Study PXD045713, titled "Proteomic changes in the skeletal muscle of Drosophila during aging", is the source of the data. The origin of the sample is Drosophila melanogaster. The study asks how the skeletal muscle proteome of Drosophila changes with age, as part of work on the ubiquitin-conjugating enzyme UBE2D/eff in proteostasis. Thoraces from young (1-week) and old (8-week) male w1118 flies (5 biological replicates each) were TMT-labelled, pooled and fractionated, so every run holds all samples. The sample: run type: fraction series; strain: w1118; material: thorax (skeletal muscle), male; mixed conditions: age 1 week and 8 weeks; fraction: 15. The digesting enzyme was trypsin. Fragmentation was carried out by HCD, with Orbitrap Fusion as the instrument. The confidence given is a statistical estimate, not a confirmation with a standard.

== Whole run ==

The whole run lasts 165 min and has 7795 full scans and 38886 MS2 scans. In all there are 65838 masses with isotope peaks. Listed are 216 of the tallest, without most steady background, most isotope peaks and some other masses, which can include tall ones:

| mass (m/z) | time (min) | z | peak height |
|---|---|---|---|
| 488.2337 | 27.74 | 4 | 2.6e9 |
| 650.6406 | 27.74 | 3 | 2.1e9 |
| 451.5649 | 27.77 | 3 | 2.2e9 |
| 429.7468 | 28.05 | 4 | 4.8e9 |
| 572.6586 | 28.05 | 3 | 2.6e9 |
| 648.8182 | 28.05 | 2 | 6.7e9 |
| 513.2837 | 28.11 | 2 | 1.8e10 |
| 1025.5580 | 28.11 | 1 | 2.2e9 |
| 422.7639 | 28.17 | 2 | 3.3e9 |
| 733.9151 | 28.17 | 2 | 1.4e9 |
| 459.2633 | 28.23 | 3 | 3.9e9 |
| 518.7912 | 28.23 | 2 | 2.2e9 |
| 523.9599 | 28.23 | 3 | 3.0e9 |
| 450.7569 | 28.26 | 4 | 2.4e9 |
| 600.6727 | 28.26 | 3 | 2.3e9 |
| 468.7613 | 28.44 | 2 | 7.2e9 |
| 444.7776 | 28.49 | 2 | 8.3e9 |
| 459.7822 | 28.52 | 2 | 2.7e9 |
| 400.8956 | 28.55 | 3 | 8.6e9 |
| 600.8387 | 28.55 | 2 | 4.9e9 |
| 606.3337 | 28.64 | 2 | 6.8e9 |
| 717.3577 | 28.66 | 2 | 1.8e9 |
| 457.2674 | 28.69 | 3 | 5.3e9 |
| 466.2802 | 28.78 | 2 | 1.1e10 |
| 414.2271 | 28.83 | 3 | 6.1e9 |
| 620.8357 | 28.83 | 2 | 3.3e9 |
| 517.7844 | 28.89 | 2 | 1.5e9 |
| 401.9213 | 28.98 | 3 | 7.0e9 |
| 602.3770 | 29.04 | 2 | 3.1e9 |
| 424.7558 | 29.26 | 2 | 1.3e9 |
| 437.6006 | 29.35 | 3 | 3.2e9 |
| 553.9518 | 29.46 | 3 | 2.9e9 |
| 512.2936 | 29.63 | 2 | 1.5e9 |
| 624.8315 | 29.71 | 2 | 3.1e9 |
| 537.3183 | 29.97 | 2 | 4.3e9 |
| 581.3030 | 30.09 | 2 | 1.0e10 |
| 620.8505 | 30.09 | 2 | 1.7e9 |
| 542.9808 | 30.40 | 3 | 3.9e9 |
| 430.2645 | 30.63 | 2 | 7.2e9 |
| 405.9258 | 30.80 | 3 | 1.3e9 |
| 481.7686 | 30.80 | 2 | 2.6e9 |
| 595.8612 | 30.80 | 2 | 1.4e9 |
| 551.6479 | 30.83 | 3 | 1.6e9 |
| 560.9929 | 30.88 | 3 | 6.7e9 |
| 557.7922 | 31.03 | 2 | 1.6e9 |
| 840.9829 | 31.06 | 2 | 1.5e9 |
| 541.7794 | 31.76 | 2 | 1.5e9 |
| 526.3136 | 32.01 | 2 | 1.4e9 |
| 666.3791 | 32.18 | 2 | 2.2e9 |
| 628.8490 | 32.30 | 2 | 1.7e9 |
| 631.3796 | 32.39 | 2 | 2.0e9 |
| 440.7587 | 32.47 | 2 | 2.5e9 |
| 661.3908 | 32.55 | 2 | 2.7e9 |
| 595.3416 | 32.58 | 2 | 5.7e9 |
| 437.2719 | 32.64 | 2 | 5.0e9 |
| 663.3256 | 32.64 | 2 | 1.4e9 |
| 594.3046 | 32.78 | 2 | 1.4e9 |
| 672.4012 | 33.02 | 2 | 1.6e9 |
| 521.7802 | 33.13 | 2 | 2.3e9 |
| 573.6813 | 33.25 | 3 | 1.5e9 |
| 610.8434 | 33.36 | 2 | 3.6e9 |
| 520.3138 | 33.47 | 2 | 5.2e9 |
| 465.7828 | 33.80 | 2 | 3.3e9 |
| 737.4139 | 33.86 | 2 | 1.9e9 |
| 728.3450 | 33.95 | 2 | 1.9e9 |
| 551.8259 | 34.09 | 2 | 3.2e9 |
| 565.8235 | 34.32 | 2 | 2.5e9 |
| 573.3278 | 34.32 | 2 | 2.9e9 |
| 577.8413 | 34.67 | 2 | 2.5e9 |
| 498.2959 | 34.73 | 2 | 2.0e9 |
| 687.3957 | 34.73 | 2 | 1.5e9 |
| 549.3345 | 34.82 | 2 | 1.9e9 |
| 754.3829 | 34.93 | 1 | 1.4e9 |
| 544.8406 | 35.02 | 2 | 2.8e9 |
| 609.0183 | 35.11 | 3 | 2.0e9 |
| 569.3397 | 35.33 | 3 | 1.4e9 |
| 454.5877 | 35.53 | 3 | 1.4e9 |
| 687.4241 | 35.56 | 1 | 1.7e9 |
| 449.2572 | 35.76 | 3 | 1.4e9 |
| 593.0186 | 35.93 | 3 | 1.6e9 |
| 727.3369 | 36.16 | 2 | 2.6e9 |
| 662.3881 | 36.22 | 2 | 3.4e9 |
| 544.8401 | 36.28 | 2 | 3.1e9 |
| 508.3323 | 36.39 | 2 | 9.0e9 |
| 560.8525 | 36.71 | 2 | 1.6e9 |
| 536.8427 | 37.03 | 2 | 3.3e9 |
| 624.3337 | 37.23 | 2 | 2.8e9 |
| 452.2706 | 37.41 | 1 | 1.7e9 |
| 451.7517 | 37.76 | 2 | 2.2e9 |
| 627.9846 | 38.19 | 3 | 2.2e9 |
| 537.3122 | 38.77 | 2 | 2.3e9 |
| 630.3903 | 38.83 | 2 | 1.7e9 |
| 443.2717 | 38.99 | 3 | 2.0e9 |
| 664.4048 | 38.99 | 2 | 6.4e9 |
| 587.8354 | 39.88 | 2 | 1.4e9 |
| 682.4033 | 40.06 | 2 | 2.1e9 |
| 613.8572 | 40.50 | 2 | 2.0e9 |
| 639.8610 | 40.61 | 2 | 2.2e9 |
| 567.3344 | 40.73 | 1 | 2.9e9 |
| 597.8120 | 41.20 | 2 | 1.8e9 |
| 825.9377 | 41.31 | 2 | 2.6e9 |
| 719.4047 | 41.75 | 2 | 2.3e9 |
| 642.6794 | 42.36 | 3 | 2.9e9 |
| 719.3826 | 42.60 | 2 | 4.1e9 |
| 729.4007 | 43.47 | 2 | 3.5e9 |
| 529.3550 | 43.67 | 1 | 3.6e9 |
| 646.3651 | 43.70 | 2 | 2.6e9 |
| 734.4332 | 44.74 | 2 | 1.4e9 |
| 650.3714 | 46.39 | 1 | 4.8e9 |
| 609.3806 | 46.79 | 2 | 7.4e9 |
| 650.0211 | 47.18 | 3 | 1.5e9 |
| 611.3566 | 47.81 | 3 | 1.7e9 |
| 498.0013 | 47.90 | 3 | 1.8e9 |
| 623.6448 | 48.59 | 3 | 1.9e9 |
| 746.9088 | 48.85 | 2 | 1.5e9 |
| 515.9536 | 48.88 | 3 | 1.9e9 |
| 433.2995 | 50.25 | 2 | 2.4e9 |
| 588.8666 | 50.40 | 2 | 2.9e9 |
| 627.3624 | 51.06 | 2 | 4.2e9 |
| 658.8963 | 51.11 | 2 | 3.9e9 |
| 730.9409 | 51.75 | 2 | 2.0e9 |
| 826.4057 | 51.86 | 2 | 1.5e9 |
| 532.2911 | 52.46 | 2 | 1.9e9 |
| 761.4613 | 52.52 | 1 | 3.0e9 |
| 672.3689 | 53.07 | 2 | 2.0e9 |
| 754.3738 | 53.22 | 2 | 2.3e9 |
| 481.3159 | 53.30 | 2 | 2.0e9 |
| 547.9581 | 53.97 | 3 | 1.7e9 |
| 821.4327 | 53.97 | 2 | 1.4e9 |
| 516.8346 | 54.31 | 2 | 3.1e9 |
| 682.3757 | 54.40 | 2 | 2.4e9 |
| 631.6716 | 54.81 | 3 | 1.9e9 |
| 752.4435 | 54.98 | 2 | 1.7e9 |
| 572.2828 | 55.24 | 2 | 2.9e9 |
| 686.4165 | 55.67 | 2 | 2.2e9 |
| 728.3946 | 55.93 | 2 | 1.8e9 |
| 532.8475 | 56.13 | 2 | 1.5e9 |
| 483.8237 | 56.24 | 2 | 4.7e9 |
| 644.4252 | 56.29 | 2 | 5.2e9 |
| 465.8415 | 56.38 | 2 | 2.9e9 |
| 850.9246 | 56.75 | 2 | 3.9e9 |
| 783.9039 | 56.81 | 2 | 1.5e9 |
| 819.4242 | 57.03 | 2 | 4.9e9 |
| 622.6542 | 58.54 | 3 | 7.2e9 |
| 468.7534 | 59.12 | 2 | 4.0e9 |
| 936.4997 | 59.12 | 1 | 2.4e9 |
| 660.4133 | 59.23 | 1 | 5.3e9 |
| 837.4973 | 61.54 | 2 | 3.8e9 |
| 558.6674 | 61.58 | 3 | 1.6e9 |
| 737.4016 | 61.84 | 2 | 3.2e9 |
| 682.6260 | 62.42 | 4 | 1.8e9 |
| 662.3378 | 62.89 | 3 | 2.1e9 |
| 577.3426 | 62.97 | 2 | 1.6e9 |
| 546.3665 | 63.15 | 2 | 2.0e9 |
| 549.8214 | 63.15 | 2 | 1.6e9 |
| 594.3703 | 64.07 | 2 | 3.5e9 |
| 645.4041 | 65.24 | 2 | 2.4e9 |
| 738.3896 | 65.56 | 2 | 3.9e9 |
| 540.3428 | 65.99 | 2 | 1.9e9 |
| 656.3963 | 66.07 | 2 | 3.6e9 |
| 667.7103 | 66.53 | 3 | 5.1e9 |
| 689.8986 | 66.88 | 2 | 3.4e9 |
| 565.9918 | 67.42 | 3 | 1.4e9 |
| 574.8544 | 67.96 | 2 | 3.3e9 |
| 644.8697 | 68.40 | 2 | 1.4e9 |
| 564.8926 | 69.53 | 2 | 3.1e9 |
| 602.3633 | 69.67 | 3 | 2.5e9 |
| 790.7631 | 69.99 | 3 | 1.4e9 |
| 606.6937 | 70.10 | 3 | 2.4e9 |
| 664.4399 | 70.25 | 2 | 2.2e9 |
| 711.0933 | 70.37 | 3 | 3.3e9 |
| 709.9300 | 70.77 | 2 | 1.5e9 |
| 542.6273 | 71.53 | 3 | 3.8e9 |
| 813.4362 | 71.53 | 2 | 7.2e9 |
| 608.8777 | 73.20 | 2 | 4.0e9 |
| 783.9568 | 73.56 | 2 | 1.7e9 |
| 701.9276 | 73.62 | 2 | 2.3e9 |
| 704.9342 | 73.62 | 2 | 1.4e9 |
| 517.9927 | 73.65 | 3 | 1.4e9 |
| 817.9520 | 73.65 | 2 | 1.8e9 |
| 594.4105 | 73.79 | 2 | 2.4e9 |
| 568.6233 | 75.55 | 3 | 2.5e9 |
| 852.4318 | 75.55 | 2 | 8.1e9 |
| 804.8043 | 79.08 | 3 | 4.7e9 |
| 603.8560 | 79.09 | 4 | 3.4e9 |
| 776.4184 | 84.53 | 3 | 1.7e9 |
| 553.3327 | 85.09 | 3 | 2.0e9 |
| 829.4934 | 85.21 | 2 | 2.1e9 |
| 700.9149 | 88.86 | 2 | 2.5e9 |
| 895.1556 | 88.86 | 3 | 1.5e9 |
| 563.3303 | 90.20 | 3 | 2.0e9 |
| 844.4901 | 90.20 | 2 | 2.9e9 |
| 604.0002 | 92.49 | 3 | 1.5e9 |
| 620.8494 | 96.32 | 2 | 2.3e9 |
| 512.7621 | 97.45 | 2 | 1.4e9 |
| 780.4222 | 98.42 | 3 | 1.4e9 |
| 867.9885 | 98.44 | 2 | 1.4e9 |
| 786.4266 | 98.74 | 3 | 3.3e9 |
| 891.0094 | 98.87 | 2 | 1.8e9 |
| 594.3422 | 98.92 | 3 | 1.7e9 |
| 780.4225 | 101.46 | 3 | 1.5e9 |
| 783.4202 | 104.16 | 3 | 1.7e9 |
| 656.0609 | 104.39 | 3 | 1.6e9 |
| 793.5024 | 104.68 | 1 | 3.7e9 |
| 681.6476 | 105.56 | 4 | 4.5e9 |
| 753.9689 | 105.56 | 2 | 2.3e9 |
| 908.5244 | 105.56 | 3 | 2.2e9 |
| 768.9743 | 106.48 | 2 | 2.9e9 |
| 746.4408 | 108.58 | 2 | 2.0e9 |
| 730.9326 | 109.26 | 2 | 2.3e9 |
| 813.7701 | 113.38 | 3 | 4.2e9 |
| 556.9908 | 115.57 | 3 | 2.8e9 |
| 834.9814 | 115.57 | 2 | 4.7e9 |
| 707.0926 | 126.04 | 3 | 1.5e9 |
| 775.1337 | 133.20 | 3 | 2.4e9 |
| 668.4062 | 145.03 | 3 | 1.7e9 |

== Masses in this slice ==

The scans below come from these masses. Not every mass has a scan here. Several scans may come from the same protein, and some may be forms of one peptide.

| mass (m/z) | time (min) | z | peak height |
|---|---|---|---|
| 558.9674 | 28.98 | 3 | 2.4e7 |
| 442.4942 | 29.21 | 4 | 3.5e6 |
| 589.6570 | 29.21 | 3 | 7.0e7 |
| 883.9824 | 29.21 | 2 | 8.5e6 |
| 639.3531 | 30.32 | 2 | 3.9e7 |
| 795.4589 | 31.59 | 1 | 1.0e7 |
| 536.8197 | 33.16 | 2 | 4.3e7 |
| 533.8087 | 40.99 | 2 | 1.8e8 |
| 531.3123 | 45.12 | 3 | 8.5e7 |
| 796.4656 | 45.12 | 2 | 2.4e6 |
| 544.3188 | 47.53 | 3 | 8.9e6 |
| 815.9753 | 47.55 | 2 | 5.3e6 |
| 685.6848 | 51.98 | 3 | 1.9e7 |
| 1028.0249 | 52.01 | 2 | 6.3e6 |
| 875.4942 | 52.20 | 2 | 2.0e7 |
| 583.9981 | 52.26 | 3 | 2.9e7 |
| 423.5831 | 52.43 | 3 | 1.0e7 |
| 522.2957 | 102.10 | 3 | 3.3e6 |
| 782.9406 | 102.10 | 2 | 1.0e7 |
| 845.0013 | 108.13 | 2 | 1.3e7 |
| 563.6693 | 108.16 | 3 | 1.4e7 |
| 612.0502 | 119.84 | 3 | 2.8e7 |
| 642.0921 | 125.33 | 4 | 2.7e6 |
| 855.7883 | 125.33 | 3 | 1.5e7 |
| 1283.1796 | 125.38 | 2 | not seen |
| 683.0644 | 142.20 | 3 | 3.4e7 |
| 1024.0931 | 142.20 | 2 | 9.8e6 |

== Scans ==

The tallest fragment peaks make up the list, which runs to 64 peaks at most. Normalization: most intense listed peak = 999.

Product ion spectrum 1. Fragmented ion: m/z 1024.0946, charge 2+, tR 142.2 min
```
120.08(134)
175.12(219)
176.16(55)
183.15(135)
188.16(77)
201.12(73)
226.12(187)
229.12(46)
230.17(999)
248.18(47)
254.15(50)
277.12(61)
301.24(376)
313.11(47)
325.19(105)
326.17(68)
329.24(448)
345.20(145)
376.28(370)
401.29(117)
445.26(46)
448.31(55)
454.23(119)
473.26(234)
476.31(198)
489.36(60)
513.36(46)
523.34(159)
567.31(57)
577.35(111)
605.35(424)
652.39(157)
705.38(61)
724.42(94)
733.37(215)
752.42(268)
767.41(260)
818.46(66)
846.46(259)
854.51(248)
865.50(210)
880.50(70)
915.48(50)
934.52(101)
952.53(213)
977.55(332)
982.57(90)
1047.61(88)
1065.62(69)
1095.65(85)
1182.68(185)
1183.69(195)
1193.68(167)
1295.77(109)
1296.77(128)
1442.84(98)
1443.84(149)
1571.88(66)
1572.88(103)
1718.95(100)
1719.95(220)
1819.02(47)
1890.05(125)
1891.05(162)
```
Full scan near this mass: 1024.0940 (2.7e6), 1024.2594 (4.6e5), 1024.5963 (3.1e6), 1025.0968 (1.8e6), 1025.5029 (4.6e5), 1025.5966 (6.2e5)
What each peak is:
m/z 175.12: y1 +R
m/z 401.29: y3 +LL
m/z 854.51: y7
m/z 982.57: y8 +Q
m/z 1095.65: y9 +L
m/z 1182.68: y10 +S
m/z 1295.77: y11 +L
m/z 1442.84: y12 +F
m/z 1571.88: y13 +E
m/z 1718.95: y14 +F
m/z 329.24: b1 +(tmt)-V
m/z 476.31: b2 +F
m/z 605.35: b3 +E
m/z 752.42: b4 +F
m/z 865.50: b5 +L
m/z 952.53: b6 +S
m/z 1065.62: b7 +L
m/z 1193.68: b8 +Q
m/z 934.52: b6-18
m/z 1047.61: b7-18
m/z 301.24: a1
m/z 448.31: a2
m/z 577.35: a3
m/z 724.42: a4
m/z 201.12: int LS
m/z 226.12: int QP
m/z 229.12: int VE
m/z 277.12: int FE
m/z 325.19: int PQV
m/z 454.23: int PQVE
m/z 567.31: int PQVEL
m/z 120.08: F immonium
m/z 230.17: cleaved tag
m/z 1183.69: y10 13C
m/z 1296.77: y11 13C
m/z 1443.84: y12 13C
m/z 1572.88: y13 13C
Assignment: (tmt)-VFEFLSLQPQVELLR
Confidence: firm
Next best: none close

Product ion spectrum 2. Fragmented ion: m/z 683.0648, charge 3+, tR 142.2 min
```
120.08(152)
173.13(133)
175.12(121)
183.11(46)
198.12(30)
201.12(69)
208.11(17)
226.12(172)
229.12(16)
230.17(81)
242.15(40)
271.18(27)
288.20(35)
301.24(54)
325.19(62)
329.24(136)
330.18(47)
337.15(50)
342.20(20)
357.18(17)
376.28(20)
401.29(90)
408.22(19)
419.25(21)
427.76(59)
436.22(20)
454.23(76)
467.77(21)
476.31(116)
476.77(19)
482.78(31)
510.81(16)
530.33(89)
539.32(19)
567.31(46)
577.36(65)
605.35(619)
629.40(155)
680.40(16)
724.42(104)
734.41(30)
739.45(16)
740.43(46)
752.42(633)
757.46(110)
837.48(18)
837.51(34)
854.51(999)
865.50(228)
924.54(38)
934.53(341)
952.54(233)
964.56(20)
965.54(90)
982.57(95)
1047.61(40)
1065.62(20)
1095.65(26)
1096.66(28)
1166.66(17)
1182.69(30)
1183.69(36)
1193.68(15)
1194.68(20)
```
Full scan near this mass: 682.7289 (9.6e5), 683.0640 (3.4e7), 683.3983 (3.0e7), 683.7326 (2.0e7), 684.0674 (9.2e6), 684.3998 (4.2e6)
Same neutral mass as scan 1, in a different charge state and at about the same time. Shared peaks include scan 1's b7, b8, y1, y3, y7, y8, y9 and y10.
What each peak is:
m/z 175.12: y1 +R
m/z 288.20: y2 +L
m/z 401.29: y3 +L
m/z 530.33: y4 +E
m/z 629.40: y5 +V
m/z 757.46: y6 +Q
m/z 854.51: y7 +P
m/z 427.76: y7(2+)
m/z 982.57: y8 +Q
m/z 1095.65: y9 +L
m/z 1182.69: y10 +S
m/z 329.24: b1 +(tmt)-V
m/z 476.31: b2 +F
m/z 605.35: b3 +E
m/z 752.42: b4 +F
m/z 865.50: b5 +L
m/z 952.54: b6 +S
m/z 1065.62: b7 +L
m/z 1193.68: b8 +Q
m/z 271.18: y2-17
m/z 739.45: y6-18
m/z 740.43: y6-17
m/z 837.48: y7-17
m/z 419.25: y7-17(2+)
m/z 964.56: y8-18
m/z 965.54: y8-17
m/z 482.78: y8-18(2+)
m/z 539.32: y9-18(2+)
m/z 734.41: b4-18
m/z 934.53: b6-18
m/z 1047.61: b7-18
m/z 301.24: a1
m/z 577.36: a3
m/z 724.42: a4
m/z 837.51: a5
m/z 924.54: a6
m/z 173.13: int LS-28
m/z 183.11: int LS-18
m/z 198.12: int QP-28
m/z 201.12: int LS
m/z 226.12: int QP
m/z 229.12: int VE
m/z 242.15: int LQ
m/z 325.19: int PQV
m/z 342.20: int VEL
m/z 357.18: int QVE
m/z 454.23: int PQVE
m/z 567.31: int PQVEL
m/z 680.40: int PQVELL
m/z 120.08: F immonium
m/z 230.17: cleaved tag
m/z 1096.66: y9 13C
m/z 1183.69: y10 13C
m/z 1194.68: b8 13C
Assignment: (tmt)-VFEFLSLQPQVELLR
Confidence: firm
Next best: none close

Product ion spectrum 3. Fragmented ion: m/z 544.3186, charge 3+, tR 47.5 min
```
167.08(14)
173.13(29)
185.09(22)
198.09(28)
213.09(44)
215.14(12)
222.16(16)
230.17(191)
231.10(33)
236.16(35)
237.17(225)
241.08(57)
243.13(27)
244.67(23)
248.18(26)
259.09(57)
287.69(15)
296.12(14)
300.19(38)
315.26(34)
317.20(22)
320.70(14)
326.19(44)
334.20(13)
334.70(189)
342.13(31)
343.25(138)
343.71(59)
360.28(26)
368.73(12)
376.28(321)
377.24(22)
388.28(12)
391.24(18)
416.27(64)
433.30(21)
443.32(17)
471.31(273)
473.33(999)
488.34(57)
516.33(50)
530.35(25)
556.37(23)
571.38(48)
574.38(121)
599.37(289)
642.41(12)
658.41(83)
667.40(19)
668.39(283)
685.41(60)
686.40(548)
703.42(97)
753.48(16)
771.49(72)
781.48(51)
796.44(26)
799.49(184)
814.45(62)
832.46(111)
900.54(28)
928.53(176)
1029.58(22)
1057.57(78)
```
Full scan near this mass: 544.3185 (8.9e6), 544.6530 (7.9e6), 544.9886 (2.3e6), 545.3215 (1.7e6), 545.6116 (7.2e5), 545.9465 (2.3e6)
What each peak is:
m/z 376.28: y1 +K(tmt)
m/z 473.33: y2 +P
m/z 237.17: y2(2+)
m/z 574.38: y3 +T
m/z 287.69: y3(2+)
m/z 703.42: y4 +E
m/z 832.46: y5 +E
m/z 343.25: b1 +(tmt)-L
m/z 471.31: b2 +Q
m/z 599.37: b3 +Q
m/z 686.40: b4 +S
m/z 799.49: b5 +I
m/z 928.53: b6 +E
m/z 1057.57: b7 +E
m/z 556.37: y3-18
m/z 685.41: y4-18
m/z 814.45: y5-18
m/z 668.39: b4-18
m/z 781.48: b5-18
m/z 315.26: a1
m/z 443.32: a2
m/z 571.38: a3
m/z 658.41: a4
m/z 771.49: a5
m/z 900.54: a6
m/z 1029.58: a7
m/z 213.09: int ET-18
m/z 215.14: int IE-28
m/z 231.10: int ET
m/z 241.08: int EE-18
m/z 243.13: int IE
m/z 259.09: int EE
m/z 230.17: cleaved tag
Assignment: (tmt)-LQQSIEETPK(tmt)
Confidence: firm
Next best: none close

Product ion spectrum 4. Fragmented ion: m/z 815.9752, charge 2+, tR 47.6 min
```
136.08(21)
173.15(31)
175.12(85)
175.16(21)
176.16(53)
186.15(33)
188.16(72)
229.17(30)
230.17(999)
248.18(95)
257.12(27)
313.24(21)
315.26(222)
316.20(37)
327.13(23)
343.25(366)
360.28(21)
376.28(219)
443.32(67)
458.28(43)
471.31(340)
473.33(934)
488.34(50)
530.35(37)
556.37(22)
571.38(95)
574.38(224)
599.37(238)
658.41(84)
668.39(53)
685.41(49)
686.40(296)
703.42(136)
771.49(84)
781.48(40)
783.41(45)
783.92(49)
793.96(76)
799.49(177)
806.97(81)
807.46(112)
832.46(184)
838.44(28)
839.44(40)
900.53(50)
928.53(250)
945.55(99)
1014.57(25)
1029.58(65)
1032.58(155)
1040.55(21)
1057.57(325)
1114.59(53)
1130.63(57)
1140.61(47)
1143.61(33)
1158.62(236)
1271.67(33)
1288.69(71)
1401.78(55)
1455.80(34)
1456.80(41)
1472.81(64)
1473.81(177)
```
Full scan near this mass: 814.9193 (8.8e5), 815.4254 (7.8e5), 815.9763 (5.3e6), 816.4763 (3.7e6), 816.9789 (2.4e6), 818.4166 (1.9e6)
The same neutral mass as scan 3, in a different charge state and at about the same time. Recurring here: scan 3's b5, b6, b7, y1, y2, y3, y4 and y5.
What each peak is:
m/z 376.28: y1 +K(tmt)
m/z 473.33: y2 +P
m/z 574.38: y3 +T
m/z 703.42: y4 +E
m/z 832.46: y5 +E
m/z 945.55: y6 +I
m/z 1032.58: y7 +S
m/z 1288.69: y9 +QQ
m/z 343.25: b1 +(tmt)-L
m/z 471.31: b2 +Q
m/z 599.37: b3 +Q
m/z 686.40: b4 +S
m/z 799.49: b5 +I
m/z 928.53: b6 +E
m/z 1057.57: b7 +E
m/z 1158.62: b8 +T
m/z 556.37: y3-18
m/z 685.41: y4-18
m/z 1014.57: y7-18
m/z 1143.61: y8-17
m/z 1271.67: y9-17
m/z 668.39: b4-18
m/z 781.48: b5-18
m/z 1040.55: b7-17
m/z 1140.61: b8-18
m/z 315.26: a1
m/z 443.32: a2
m/z 571.38: a3
m/z 658.41: a4
m/z 771.49: a5
m/z 900.53: a6
m/z 1029.58: a7
m/z 1130.63: a8
m/z 806.97: p-18(2+)
m/z 807.46: p-17(2+)
m/z 257.12: int QQ
m/z 230.17: cleaved tag
Assignment: (tmt)-LQQSIEETPK(tmt)
Confidence: firm
Next best: none close

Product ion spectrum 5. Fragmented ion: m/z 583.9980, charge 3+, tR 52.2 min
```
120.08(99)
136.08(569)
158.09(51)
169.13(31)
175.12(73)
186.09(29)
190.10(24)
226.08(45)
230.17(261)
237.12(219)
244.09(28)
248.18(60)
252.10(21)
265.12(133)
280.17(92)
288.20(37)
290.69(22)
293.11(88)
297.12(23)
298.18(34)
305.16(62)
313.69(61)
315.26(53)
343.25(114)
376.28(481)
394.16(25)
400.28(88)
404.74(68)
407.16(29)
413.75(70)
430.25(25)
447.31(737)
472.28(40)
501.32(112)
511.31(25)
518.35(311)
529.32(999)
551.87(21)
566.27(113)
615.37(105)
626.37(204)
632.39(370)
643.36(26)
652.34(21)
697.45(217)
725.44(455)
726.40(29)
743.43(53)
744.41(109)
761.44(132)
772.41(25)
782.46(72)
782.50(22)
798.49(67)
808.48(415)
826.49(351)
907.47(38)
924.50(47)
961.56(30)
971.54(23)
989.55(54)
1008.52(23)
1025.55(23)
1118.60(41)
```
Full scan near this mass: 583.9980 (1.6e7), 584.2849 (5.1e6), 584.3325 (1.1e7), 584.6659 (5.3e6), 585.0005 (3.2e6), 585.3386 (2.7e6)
What each peak is:
m/z 376.28: y1 +K(tmt)
m/z 447.31: y2 +A
m/z 518.35: y3 +A
m/z 632.39: y4 +N
m/z 761.44: y5 +E
m/z 924.50: y6 +Y
m/z 1025.55: y7 +T
m/z 343.25: b1 +(tmt)-I
m/z 400.28: b2 +G
m/z 529.32: b3 +E
m/z 626.37: b4 +P
m/z 725.44: b5 +V
m/z 826.49: b6 +T
m/z 989.55: b7 +Y
m/z 1118.60: b8 +E
m/z 615.37: y4-17
m/z 743.43: y5-18
m/z 744.41: y5-17
m/z 907.47: y6-17
m/z 1008.52: y7-17
m/z 511.31: b3-18
m/z 808.48: b6-18
m/z 971.54: b7-18
m/z 315.26: a1
m/z 501.32: a3
m/z 697.45: a5
m/z 798.49: a6
m/z 961.56: a7
m/z 158.09: int NA-28
m/z 186.09: int NA
m/z 226.08: int EN-18
m/z 237.12: int TY-28
m/z 244.09: int EN
m/z 265.12: int TY
m/z 280.17: int PVT-18
m/z 293.11: int YE
m/z 298.18: int PVT
m/z 394.16: int TYE
m/z 407.16: int YEN
m/z 136.08: Y immonium
m/z 230.17: cleaved tag
Assignment: (tmt)-IGEPVTYENAAK(tmt)
Confidence: firm
Next best: none close

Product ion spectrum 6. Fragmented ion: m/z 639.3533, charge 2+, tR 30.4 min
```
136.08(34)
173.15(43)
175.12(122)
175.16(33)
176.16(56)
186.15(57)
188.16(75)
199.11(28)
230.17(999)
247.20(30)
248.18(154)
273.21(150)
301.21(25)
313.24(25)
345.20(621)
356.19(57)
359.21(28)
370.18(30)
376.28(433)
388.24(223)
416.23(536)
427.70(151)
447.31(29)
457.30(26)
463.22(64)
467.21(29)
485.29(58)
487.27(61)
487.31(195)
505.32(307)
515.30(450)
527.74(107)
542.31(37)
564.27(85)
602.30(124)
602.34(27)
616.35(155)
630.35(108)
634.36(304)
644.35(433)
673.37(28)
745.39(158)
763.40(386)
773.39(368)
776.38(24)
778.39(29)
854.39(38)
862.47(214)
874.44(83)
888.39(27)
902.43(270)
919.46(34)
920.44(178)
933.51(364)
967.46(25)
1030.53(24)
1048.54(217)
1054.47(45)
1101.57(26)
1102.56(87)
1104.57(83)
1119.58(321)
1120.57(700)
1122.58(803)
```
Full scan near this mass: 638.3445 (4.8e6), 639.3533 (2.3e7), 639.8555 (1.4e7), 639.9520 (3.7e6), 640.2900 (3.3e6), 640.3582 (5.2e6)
What each peak is:
m/z 376.28: y1 +K(tmt)
m/z 505.32: y2 +E
m/z 634.36: y3 +E
m/z 763.40: y4 +E
m/z 862.47: y5 +V
m/z 933.51: y6 +A
m/z 345.20: b1 +(tmt)-D
m/z 416.23: b2 +A
m/z 515.30: b3 +V
m/z 644.35: b4 +E
m/z 773.39: b5 +E
m/z 902.43: b6 +E
m/z 616.35: y3-18
m/z 745.39: y4-18
m/z 388.24: a2
m/z 487.31: a3
m/z 874.44: a6
m/z 630.35: p-18(2+)
m/z 230.17: cleaved tag
Assignment: (tmt)-DAVEEEK(tmt)
Confidence: firm
Next best: none close

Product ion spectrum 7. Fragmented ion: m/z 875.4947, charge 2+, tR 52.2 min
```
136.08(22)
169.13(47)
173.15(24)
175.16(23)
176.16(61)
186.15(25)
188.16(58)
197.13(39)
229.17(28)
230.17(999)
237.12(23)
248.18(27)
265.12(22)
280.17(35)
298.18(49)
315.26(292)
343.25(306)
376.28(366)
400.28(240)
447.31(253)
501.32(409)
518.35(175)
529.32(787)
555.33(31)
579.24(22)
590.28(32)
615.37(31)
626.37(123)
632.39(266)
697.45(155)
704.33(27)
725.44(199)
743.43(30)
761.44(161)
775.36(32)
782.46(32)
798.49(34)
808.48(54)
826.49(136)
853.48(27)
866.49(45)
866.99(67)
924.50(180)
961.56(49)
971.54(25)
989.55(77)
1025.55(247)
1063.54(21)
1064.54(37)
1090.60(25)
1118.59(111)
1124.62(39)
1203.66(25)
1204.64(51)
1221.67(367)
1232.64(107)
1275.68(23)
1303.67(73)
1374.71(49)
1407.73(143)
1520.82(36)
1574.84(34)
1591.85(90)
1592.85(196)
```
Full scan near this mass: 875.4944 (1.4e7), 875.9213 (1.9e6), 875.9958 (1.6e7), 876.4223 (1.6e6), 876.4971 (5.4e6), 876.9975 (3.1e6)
Same neutral mass as scan 5, at another charge and at about the same time. Recurring here: scan 5's b8, y1, y2, y3, y4, y5, y6 and y7.
What each peak is:
m/z 376.28: y1 +K(tmt)
m/z 447.31: y2 +A
m/z 518.35: y3 +A
m/z 632.39: y4 +N
m/z 761.44: y5 +E
m/z 924.50: y6 +Y
m/z 1025.55: y7 +T
m/z 1124.62: y8 +V
m/z 1221.67: y9 +P
m/z 1407.73: y11 +GE
m/z 343.25: b1 +(tmt)-I
m/z 400.28: b2 +G
m/z 529.32: b3 +E
m/z 626.37: b4 +P
m/z 725.44: b5 +V
m/z 826.49: b6 +T
m/z 989.55: b7 +Y
m/z 1118.59: b8 +E
m/z 1232.64: b9 +N
m/z 1303.67: b10 +A
m/z 1374.71: b11 +A
m/z 615.37: y4-17
m/z 743.43: y5-18
m/z 1203.66: y9-18
m/z 1204.64: y9-17
m/z 808.48: b6-18
m/z 971.54: b7-18
m/z 315.26: a1
m/z 501.32: a3
m/z 697.45: a5
m/z 798.49: a6
m/z 961.56: a7
m/z 1090.60: a8
m/z 1275.68: a10
m/z 866.49: p-18(2+)
m/z 866.99: p-17(2+)
m/z 169.13: int PV-28
m/z 197.13: int PV
m/z 237.12: int TY-28
m/z 265.12: int TY
m/z 280.17: int PVT-18
m/z 298.18: int PVT
m/z 590.28: int PVTYE
m/z 704.33: int PVTYEN
m/z 136.08: Y immonium
m/z 230.17: cleaved tag
Assignment: (tmt)-IGEPVTYENAAK(tmt)
Confidence: firm
Next best: none close

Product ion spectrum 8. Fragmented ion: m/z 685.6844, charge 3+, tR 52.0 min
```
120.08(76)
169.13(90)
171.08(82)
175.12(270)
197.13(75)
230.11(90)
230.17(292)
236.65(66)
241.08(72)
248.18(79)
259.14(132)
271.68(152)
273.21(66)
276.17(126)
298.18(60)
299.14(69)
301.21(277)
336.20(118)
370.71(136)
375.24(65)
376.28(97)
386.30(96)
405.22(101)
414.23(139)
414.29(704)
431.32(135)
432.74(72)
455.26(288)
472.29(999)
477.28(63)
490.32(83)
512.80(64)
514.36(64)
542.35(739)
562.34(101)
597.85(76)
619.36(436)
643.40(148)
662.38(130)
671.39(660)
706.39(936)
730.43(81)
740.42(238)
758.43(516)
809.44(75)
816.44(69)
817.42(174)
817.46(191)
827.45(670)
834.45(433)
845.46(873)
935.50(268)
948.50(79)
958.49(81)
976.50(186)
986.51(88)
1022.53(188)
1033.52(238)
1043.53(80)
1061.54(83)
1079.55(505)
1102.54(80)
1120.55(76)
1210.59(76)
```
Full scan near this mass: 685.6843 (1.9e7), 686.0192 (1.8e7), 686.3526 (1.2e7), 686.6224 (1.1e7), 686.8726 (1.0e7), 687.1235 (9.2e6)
What each peak is:
m/z 175.12: y1 +R
m/z 276.17: y2 +T
m/z 375.24: y3 +V
m/z 472.29: y4 +P
m/z 236.65: y4(2+)
m/z 619.36: y5 +F
m/z 706.39: y6 +S
m/z 834.45: y7 +Q
m/z 935.50: y8 +T
m/z 1022.53: y9 +S
m/z 1079.55: y10 +G
m/z 1210.59: y11 +M
m/z 301.21: b1 +(tmt)-A
m/z 414.29: b2 +I
m/z 542.35: b3 +Q
m/z 671.39: b4 +E
m/z 758.43: b5 +S
m/z 845.46: b6 +S
m/z 976.50: b7 +M
m/z 1033.52: b8 +G
m/z 1120.55: b9 +S
m/z 259.14: y2-17
m/z 455.26: y4-17
m/z 816.44: y7-18
m/z 817.42: y7-17
m/z 1061.54: y10-18
m/z 740.42: b5-18
m/z 827.45: b6-18
m/z 958.49: b7-18
m/z 1102.54: b9-18
m/z 273.21: a1
m/z 386.30: a2
m/z 514.36: a3
m/z 643.40: a4
m/z 730.43: a5
m/z 817.46: a6
m/z 948.50: a7
m/z 169.13: int PV-28
m/z 197.13: int PV
m/z 230.11: int TQ
m/z 298.18: int PVT
m/z 120.08: F immonium
m/z 230.17: cleaved tag
Assignment: (tmt)-AIQESSMGSTQSFPVTR
Confidence: firm
Next best: none close

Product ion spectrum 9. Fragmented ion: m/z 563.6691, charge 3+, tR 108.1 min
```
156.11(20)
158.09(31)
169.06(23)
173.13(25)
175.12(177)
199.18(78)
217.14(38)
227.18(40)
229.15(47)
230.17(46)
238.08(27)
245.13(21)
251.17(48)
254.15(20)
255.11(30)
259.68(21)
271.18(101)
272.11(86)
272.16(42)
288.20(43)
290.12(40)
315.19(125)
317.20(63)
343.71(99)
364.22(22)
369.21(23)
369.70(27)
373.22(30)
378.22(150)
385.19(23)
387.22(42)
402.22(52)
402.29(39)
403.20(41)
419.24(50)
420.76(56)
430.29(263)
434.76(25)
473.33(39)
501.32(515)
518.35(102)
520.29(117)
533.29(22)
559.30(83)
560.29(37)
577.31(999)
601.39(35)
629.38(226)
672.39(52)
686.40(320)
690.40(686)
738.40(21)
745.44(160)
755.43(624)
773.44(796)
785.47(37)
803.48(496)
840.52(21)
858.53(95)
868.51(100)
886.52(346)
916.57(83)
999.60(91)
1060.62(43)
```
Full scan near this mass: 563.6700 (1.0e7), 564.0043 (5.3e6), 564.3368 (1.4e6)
What each peak is:
m/z 175.12: y1 +R
m/z 288.20: y2 +I
m/z 419.24: y3 +M
m/z 520.29: y4 +T
m/z 577.31: y5 +G
m/z 690.40: y6 +L
m/z 803.48: y7 +L
m/z 916.57: y8 +I
m/z 1060.62: y10 +GS
m/z 317.20: b1 +(tmt)-S
m/z 430.29: b2 +L
m/z 501.32: b3 +A
m/z 629.38: b4 +Q
m/z 686.40: b5 +G
m/z 773.44: b6 +S
m/z 886.52: b7 +I
m/z 999.60: b8 +L
m/z 158.09: y1-17
m/z 271.18: y2-17
m/z 402.22: y3-17
m/z 559.30: y5-18
m/z 560.29: y5-17
m/z 672.39: y6-18
m/z 785.47: y7-18
m/z 755.43: b6-18
m/z 868.51: b7-18
m/z 402.29: a2
m/z 473.33: a3
m/z 601.39: a4
m/z 745.44: a6
m/z 858.53: a7
m/z 199.18: int IL-28
m/z 217.14: int MI-28
m/z 227.18: int IL
m/z 245.13: int MI
m/z 254.15: int LGT-18
m/z 272.11: int GTM-18
m/z 272.16: int LGT
m/z 290.12: int GTM
m/z 403.20: int LGTM
m/z 230.17: cleaved tag
Assignment: (tmt)-SLAQGSILLGTMIR
Confidence: firm
Next best: none close

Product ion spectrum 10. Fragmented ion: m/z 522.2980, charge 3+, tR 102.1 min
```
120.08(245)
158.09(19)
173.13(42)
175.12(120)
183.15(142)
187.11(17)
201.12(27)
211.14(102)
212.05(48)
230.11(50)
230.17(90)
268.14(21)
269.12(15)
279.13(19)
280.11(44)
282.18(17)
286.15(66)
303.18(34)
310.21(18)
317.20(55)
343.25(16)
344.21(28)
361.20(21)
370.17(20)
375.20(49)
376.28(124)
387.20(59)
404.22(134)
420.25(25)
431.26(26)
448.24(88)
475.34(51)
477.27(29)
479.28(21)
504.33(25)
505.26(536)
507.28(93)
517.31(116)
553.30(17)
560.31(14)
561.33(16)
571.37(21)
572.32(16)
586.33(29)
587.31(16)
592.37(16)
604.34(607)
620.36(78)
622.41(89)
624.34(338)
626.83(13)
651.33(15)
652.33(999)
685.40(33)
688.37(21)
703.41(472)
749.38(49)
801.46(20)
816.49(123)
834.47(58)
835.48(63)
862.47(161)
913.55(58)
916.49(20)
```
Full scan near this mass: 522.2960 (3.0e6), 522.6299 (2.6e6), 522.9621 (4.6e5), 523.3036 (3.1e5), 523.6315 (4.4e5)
What each peak is:
m/z 175.12: y1 +R
m/z 303.18: y2 +Q
m/z 404.22: y3 +T
m/z 517.31: y4 +L
m/z 604.34: y5 +S
m/z 703.41: y6 +V
m/z 816.49: y7 +L
m/z 913.55: y8 +P
m/z 317.20: b1 +(tmt)-S
m/z 448.24: b2 +M
m/z 505.26: b3 +G
m/z 652.33: b4 +F
m/z 749.38: b5 +P
m/z 862.47: b6 +L
m/z 158.09: y1-17
m/z 286.15: y2-17
m/z 387.20: y3-17
m/z 586.33: y5-18
m/z 587.31: y5-17
m/z 685.40: y6-18
m/z 420.25: a2
m/z 477.27: a3
m/z 624.34: a4
m/z 834.47: a6
m/z 173.13: int SL-28
m/z 183.15: int PL-28
m/z 187.11: int VS
m/z 201.12: int SL
m/z 211.14: int PL
m/z 230.11: int TQ
m/z 310.21: int PLV
m/z 120.08: F immonium
m/z 230.17: cleaved tag
m/z 835.48: a6 13C
Assignment: (tmt)-SMGFPLVSLTQR
Confidence: firm
Next best: none close

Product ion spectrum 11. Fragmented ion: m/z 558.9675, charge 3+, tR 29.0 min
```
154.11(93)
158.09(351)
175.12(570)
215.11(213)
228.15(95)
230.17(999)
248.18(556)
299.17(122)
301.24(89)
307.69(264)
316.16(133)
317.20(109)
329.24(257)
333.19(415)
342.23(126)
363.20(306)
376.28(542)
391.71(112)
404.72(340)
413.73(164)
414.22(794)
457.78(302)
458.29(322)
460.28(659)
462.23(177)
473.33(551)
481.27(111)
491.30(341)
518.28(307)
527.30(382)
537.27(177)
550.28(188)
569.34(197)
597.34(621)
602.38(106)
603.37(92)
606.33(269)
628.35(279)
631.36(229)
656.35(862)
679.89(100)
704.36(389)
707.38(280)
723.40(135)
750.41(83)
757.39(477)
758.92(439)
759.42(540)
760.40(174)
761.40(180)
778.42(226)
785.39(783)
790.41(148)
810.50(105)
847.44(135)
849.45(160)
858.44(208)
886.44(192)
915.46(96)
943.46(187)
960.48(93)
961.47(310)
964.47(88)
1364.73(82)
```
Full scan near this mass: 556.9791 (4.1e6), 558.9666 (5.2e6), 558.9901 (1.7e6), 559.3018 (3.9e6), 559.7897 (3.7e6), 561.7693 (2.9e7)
What each peak is:
m/z 376.28: y1 +K(tmt)
m/z 491.30: y2 +D
m/z 606.33: y3 +D
m/z 707.38: y4 +T
m/z 778.42: y5 +A
m/z 849.45: y6 +A
m/z 329.24: b1 +(tmt)-V
m/z 460.28: b2 +M
m/z 597.34: b3 +H
m/z 299.17: b3(2+)
m/z 363.20: b4(2+) +Q
m/z 413.73: b5(2+) +T
m/z 760.40: y5-18
m/z 404.72: b5-18(2+)
m/z 301.24: a1
m/z 569.34: a3
m/z 230.17: cleaved tag
Assignment: (tmt)-VMHQTAATDDK(tmt)
Confidence: firm
Next best: none close

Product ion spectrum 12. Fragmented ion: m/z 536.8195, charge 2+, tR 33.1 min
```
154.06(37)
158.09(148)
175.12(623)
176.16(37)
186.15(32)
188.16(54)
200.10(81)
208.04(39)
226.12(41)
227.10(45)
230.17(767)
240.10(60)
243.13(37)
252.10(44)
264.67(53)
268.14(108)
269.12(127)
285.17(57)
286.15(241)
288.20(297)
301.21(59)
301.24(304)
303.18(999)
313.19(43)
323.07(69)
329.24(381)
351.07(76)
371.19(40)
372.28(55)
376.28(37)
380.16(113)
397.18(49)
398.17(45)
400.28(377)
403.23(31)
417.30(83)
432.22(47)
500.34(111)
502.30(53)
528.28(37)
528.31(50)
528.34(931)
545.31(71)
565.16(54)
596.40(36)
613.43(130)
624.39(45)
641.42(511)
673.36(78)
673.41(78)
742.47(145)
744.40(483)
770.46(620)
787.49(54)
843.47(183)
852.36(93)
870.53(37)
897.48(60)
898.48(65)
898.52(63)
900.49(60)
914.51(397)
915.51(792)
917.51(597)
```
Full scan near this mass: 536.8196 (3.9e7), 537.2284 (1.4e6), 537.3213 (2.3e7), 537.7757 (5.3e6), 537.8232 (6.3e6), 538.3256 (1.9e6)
What each peak is:
m/z 175.12: y1 +R
m/z 303.18: y2 +Q
m/z 432.22: y3 +E
m/z 545.31: y4 +L
m/z 673.36: y5 +Q
m/z 744.40: y6 +A
m/z 329.24: b1 +(tmt)-V
m/z 400.28: b2 +A
m/z 528.34: b3 +Q
m/z 641.42: b4 +L
m/z 770.46: b5 +E
m/z 898.52: b6 +Q
m/z 158.09: y1-17
m/z 285.17: y2-18
m/z 286.15: y2-17
m/z 528.28: y4-17
m/z 624.39: b4-17
m/z 301.24: a1
m/z 372.28: a2
m/z 500.34: a3
m/z 613.43: a4
m/z 742.47: a5
m/z 870.53: a6
m/z 528.31: p-17(2+)
m/z 200.10: int AQ
m/z 243.13: int LE
m/z 313.19: int AQL
m/z 371.19: int QLE
m/z 230.17: cleaved tag
Assignment: (tmt)-VAQLEQR
Confidence: firm
Next best: none close

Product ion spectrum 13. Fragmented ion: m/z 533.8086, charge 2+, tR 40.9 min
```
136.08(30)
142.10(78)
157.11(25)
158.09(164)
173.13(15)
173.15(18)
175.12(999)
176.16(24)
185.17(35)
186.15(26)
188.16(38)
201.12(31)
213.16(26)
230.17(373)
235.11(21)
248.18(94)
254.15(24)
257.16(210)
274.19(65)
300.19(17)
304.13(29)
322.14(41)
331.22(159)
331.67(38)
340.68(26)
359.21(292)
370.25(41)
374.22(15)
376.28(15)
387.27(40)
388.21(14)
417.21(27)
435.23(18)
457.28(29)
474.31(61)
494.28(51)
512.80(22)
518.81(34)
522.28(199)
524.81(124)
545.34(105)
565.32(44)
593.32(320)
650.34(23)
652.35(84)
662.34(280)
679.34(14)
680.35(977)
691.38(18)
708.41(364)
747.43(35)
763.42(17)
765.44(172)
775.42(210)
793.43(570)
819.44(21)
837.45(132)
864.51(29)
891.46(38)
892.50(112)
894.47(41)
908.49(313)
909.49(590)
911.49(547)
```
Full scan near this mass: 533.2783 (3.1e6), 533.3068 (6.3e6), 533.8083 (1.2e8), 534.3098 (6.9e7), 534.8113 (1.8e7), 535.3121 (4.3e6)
What each peak is:
m/z 175.12: y1 +R
m/z 274.19: y2 +V
m/z 387.27: y3 +L
m/z 474.31: y4 +S
m/z 545.34: y5 +A
m/z 708.41: y6 +Y
m/z 359.21: b1 +(tmt)-E
m/z 522.28: b2 +Y
m/z 593.32: b3 +A
m/z 680.35: b4 +S
m/z 793.43: b5 +L
m/z 892.50: b6 +V
m/z 157.11: y1-18
m/z 158.09: y1-17
m/z 257.16: y2-17
m/z 370.25: y3-17
m/z 457.28: y4-17
m/z 691.38: y6-17
m/z 662.34: b4-18
m/z 775.42: b5-18
m/z 331.22: a1
m/z 494.28: a2
m/z 565.32: a3
m/z 652.35: a4
m/z 765.44: a5
m/z 864.51: a6
m/z 524.81: p-18(2+)
m/z 173.13: int SL-28
m/z 185.17: int LV-28
m/z 201.12: int SL
m/z 213.16: int LV
m/z 235.11: int YA
m/z 300.19: int SLV
m/z 304.13: int YAS-18
m/z 322.14: int YAS
m/z 435.23: int YASL
m/z 136.08: Y immonium
m/z 230.17: cleaved tag
Assignment: (tmt)-EYASLVR
Confidence: firm
Next best: none close

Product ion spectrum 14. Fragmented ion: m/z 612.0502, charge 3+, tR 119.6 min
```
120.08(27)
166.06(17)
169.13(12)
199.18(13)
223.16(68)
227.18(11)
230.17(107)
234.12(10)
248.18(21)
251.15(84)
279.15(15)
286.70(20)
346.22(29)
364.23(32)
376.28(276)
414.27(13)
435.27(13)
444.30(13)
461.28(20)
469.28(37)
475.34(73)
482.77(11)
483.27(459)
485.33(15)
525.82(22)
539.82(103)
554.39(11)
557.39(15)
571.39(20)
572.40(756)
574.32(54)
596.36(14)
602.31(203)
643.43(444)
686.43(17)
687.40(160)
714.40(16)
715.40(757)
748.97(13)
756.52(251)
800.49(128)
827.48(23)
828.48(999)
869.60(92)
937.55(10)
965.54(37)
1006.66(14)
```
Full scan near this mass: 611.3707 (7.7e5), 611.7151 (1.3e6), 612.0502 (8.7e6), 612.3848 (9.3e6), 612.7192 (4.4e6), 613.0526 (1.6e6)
What each peak is:
m/z 376.28: y1 +K(tmt)
m/z 475.34: y2 +V
m/z 572.40: y3 +P
m/z 286.70: y3(2+)
m/z 643.43: y4 +A
m/z 554.39: y3-18
m/z 230.17: cleaved tag
Assignment: (ac)-LALLLIAGQGQAAPVK(tmt)
Confidence: tentative
Next best: none close

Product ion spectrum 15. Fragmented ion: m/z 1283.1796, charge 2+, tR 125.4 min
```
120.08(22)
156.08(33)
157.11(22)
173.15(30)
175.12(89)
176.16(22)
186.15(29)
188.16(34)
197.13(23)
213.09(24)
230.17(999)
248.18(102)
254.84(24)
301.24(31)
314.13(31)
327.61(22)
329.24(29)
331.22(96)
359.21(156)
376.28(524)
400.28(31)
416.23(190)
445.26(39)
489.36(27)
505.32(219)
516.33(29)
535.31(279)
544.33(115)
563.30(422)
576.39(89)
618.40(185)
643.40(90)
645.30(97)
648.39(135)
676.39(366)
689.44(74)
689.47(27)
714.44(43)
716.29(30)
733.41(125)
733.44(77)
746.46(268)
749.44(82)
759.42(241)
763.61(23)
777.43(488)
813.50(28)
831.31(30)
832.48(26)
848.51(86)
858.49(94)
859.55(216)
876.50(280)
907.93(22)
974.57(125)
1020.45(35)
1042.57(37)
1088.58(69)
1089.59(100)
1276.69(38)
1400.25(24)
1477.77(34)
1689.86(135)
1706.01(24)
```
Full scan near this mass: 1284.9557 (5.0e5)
What each peak is:
m/z 376.28: y1 +K(tmt)
m/z 505.32: y2 +E
m/z 618.40: y3 +L
m/z 689.44: y4 +A
m/z 746.46: y5 +G
m/z 859.55: y6 +I
m/z 974.57: y7 +D
m/z 1089.59: y8 +D
m/z 1477.77: y11 +TTW
m/z 1689.86: y13 +PD
m/z 359.21: b1 +(tmt)-E
m/z 416.23: b2 +G
m/z 563.30: b3 +F
m/z 676.39: b4 +I
m/z 777.43: b5 +T
m/z 876.50: b6 +V
m/z 1088.58: b8 +PD
m/z 759.42: b5-18
m/z 858.49: b6-18
m/z 331.22: a1
m/z 535.31: a3
m/z 648.39: a4
m/z 749.44: a5
m/z 848.51: a6
m/z 197.13: int VP
m/z 213.09: int PD
m/z 314.13: int PDT
m/z 716.29: int PDTTWD
m/z 120.08: F immonium
m/z 230.17: cleaved tag
Assignment: (tmt)-EGFITVPDTTWDDIGALEK(tmt)
Confidence: firm
Next best: none close

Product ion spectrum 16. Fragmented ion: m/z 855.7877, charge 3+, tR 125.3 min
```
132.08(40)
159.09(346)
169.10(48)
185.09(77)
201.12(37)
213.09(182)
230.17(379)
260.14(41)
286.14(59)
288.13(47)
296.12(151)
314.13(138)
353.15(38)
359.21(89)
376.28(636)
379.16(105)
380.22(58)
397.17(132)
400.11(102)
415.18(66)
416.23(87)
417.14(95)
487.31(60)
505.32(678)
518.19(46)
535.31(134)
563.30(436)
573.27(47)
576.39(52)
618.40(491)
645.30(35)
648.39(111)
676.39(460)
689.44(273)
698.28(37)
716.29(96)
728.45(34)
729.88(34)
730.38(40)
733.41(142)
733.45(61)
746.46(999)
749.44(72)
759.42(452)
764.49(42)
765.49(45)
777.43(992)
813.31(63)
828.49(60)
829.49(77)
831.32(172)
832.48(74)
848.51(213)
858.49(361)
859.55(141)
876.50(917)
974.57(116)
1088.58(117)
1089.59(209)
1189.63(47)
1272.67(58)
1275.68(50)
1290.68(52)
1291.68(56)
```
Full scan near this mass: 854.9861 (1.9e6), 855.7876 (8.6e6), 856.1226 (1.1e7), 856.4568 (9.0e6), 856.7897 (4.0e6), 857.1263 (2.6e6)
The same neutral mass as scan 15, at another charge and at about the same time. Shared peaks include that scan's y1, y2, y3, y4, y5, y6, y7 and y8.
What each peak is:
m/z 376.28: y1 +K(tmt)
m/z 505.32: y2 +E
m/z 618.40: y3 +L
m/z 689.44: y4 +A
m/z 746.46: y5 +G
m/z 859.55: y6 +I
m/z 974.57: y7 +D
m/z 1089.59: y8 +D
m/z 1275.68: y9 +W
m/z 359.21: b1 +(tmt)-E
m/z 416.23: b2 +G
m/z 563.30: b3 +F
m/z 676.39: b4 +I
m/z 777.43: b5 +T
m/z 876.50: b6 +V
m/z 1088.58: b8 +PD
m/z 1189.63: b9 +T
m/z 1290.68: b10 +T
m/z 487.31: y2-18
m/z 728.45: y5-18
m/z 730.38: y11-18(2+)
m/z 759.42: b5-18
m/z 858.49: b6-18
m/z 1272.67: b10-18
m/z 535.31: a3
m/z 648.39: a4
m/z 749.44: a5
m/z 848.51: a6
m/z 185.09: int PD-28
m/z 201.12: int TV
m/z 213.09: int PD
m/z 260.14: int TW-28
m/z 286.14: int DIG
m/z 288.13: int TW
m/z 296.12: int PDT-18
m/z 314.13: int PDT
m/z 415.18: int PDTT
m/z 417.14: int WDD
m/z 518.19: int TWDD
m/z 716.29: int PDTTWD
m/z 159.09: W immonium
m/z 230.17: cleaved tag
m/z 1291.68: b10 13C
Assignment: (tmt)-EGFITVPDTTWDDIGALEK(tmt)
Confidence: firm
Next best: none close

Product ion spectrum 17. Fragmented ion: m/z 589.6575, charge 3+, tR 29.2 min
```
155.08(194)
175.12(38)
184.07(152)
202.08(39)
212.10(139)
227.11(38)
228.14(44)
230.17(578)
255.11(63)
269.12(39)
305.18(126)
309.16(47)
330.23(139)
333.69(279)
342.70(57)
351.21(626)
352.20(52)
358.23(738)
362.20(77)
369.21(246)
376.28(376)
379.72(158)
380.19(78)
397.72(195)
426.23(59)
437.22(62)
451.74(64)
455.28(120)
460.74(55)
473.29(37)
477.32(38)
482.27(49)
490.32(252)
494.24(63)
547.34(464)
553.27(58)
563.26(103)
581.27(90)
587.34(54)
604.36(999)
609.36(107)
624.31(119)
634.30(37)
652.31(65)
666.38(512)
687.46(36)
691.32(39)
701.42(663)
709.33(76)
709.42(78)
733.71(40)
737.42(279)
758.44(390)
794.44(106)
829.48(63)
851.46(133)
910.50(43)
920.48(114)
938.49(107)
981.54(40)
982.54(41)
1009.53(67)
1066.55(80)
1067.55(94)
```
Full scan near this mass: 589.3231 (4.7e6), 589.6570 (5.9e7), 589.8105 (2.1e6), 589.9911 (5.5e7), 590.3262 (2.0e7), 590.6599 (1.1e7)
What each peak is:
m/z 376.28: y1 +K(tmt)
m/z 490.32: y2 +N
m/z 547.34: y3 +G
m/z 604.36: y4 +G
m/z 701.42: y5 +P
m/z 351.21: y5(2+)
m/z 758.44: y6 +G
m/z 379.72: y6(2+)
m/z 829.48: y7 +A
m/z 358.23: b1 +(tmt)-Q
m/z 455.28: b2 +P
m/z 609.36: b4 +PG
m/z 666.38: b5 +G
m/z 737.42: b6 +A
m/z 794.44: b7 +G
m/z 851.46: b8 +G
m/z 938.49: b9 +S
m/z 1009.53: b10 +A
m/z 1066.55: b11 +G
m/z 473.29: y2-17
m/z 587.34: y4-17
m/z 342.70: y5-17(2+)
m/z 920.48: b9-18
m/z 330.23: a1
m/z 709.42: a6
m/z 910.50: a9
m/z 981.54: a10
m/z 155.08: int PG
m/z 184.07: int GGS-18
m/z 202.08: int GGS
m/z 212.10: int PGG
m/z 269.12: int GPGG
m/z 309.16: int PPGG
m/z 380.19: int PPGGA
m/z 437.22: int PPGGAG
m/z 230.17: cleaved tag
m/z 982.54: a10 13C
m/z 1067.55: b11 13C
Assignment: (tmt)-QPPGGAGGSAGPGGNK(tmt)
Confidence: firm
Next best: none close

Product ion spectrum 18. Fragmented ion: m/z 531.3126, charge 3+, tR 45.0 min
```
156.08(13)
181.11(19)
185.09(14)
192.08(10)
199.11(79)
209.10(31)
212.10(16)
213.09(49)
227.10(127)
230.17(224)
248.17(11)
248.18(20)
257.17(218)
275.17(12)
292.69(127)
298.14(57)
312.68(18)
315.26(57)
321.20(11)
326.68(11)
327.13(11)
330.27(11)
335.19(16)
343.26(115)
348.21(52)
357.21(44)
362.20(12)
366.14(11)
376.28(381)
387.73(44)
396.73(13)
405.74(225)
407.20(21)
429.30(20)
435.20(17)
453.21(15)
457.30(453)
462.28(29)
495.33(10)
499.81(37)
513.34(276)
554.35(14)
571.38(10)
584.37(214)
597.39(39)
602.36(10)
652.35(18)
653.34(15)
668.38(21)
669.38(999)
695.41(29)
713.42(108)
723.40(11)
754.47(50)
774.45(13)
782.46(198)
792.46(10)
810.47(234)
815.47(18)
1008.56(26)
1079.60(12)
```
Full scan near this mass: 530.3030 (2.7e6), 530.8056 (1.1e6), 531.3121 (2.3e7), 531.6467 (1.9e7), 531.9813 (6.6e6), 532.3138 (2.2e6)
What each peak is:
m/z 376.28: y1 +K(tmt)
m/z 513.34: y2 +H
m/z 257.17: y2(2+)
m/z 584.37: y3 +A
m/z 292.69: y3(2+)
m/z 713.42: y4 +E
m/z 357.21: y4(2+)
m/z 810.47: y5 +P
m/z 405.74: y5(2+)
m/z 462.28: y6(2+) +I
m/z 343.26: b1 +(tmt)-I
m/z 457.30: b2 +N
m/z 554.35: b3 +P
m/z 669.38: b4 +D
m/z 782.46: b5 +I
m/z 1008.56: b7 +PE
m/z 1079.60: b8 +A
m/z 495.33: y2-18
m/z 695.41: y4-18
m/z 348.21: y4-18(2+)
m/z 792.46: y5-18
m/z 396.73: y5-18(2+)
m/z 652.35: b4-17
m/z 315.26: a1
m/z 429.30: a2
m/z 754.47: a5
m/z 181.11: int AH-28
m/z 185.09: int PD-28
m/z 199.11: int PE-28
m/z 209.10: int AH
m/z 212.10: int NP
m/z 213.09: int PD
m/z 227.10: int PE
m/z 298.14: int PEA
m/z 327.13: int NPD
m/z 435.20: int PEAH
m/z 230.17: cleaved tag
Assignment: (tmt)-INPDIPEAHK(tmt)
Confidence: firm
Next best: none close

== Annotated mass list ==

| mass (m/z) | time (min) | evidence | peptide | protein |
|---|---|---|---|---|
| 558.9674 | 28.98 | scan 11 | (tmt)-VMHQTAATDDK(tmt) | uncNacbeta |
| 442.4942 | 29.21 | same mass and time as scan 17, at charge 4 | (tmt)-QPPGGAGGSAGPGGNK(tmt) | uncNacbeta |
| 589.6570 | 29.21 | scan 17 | (tmt)-QPPGGAGGSAGPGGNK(tmt) | uncNacbeta |
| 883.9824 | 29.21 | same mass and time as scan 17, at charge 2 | (tmt)-QPPGGAGGSAGPGGNK(tmt) | uncNacbeta |
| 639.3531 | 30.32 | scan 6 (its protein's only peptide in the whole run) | (tmt)-DAVEEEK(tmt) | Acn (rests on one peptide) |
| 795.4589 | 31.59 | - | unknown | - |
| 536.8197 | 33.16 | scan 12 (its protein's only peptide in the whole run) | (tmt)-VAQLEQR | cindr (rests on one peptide) |
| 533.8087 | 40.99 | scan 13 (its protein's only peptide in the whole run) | (tmt)-EYASLVR | RE26342p (Q8SYZ8) (rests on one peptide) |
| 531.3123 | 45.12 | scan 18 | (tmt)-INPDIPEAHK(tmt) | RPA1 |
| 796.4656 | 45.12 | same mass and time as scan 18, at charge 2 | (tmt)-INPDIPEAHK(tmt) | RPA1 |
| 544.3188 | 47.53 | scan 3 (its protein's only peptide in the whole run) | (tmt)-LQQSIEETPK(tmt) | sqa (rests on one peptide) |
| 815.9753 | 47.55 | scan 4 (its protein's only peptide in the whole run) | (tmt)-LQQSIEETPK(tmt) | sqa (rests on one peptide) |
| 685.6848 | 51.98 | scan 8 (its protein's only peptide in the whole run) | (tmt)-AIQESSMGSTQSFPVTR | Fmr1 (rests on one peptide) |
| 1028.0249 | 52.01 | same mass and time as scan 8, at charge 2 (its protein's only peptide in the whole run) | (tmt)-AIQESSMGSTQSFPVTR | Fmr1 (rests on one peptide) |
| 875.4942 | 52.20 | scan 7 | (tmt)-IGEPVTYENAAK(tmt) | RPA1 |
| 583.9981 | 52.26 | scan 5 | (tmt)-IGEPVTYENAAK(tmt) | RPA1 |
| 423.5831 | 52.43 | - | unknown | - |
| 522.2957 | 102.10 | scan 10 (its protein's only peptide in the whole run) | (tmt)-SMGFPLVSLTQR | Lerp (rests on one peptide) |
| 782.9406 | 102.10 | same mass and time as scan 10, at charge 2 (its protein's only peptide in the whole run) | (tmt)-SMGFPLVSLTQR | Lerp (rests on one peptide) |
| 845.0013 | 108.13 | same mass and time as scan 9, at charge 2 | (tmt)-SLAQGSILLGTMIR | Mitochondrial potassium channel ATP-binding subunit (Q9VYL5) |
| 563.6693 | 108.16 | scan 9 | (tmt)-SLAQGSILLGTMIR | Mitochondrial potassium channel ATP-binding subunit (Q9VYL5) |
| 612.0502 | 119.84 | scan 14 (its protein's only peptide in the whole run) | (ac)-LALLLIAGQGQAAPVK(tmt) (only a guess) | Edg91, if the peptide is right (rests on one peptide) |
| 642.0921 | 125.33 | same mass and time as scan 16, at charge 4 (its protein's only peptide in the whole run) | (tmt)-EGFITVPDTTWDDIGALEK(tmt) | smid (rests on one peptide) |
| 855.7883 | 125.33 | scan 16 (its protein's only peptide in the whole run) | (tmt)-EGFITVPDTTWDDIGALEK(tmt) | smid (rests on one peptide) |
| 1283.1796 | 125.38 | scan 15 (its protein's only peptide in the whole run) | (tmt)-EGFITVPDTTWDDIGALEK(tmt) | smid (rests on one peptide) |
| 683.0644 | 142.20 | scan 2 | (tmt)-VFEFLSLQPQVELLR | Mitochondrial potassium channel ATP-binding subunit (Q9VYL5) |
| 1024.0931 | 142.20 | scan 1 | (tmt)-VFEFLSLQPQVELLR | Mitochondrial potassium channel ATP-binding subunit (Q9VYL5) |

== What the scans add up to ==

- Scans 1, 2 and 9: 2 peptides of Mitochondrial potassium channel ATP-binding subunit (Dmel\CG1824, Q9VYL5). These scans cover residues 414-427 and 435-449 of its 761 residues.
- Scans 5, 7 and 18: 2 peptides of Replication protein A 70 kDa DNA-binding subunit (RPA1, Q24492). These scans cover residues 115-126 and 386-395 of its 603 residues.
- Scans 11 and 17: 2 peptides of Transcription factor BTF3 (uncNacbeta, Q9VPR2). These scans cover residues 27-37 and 677-692 of its 795 residues.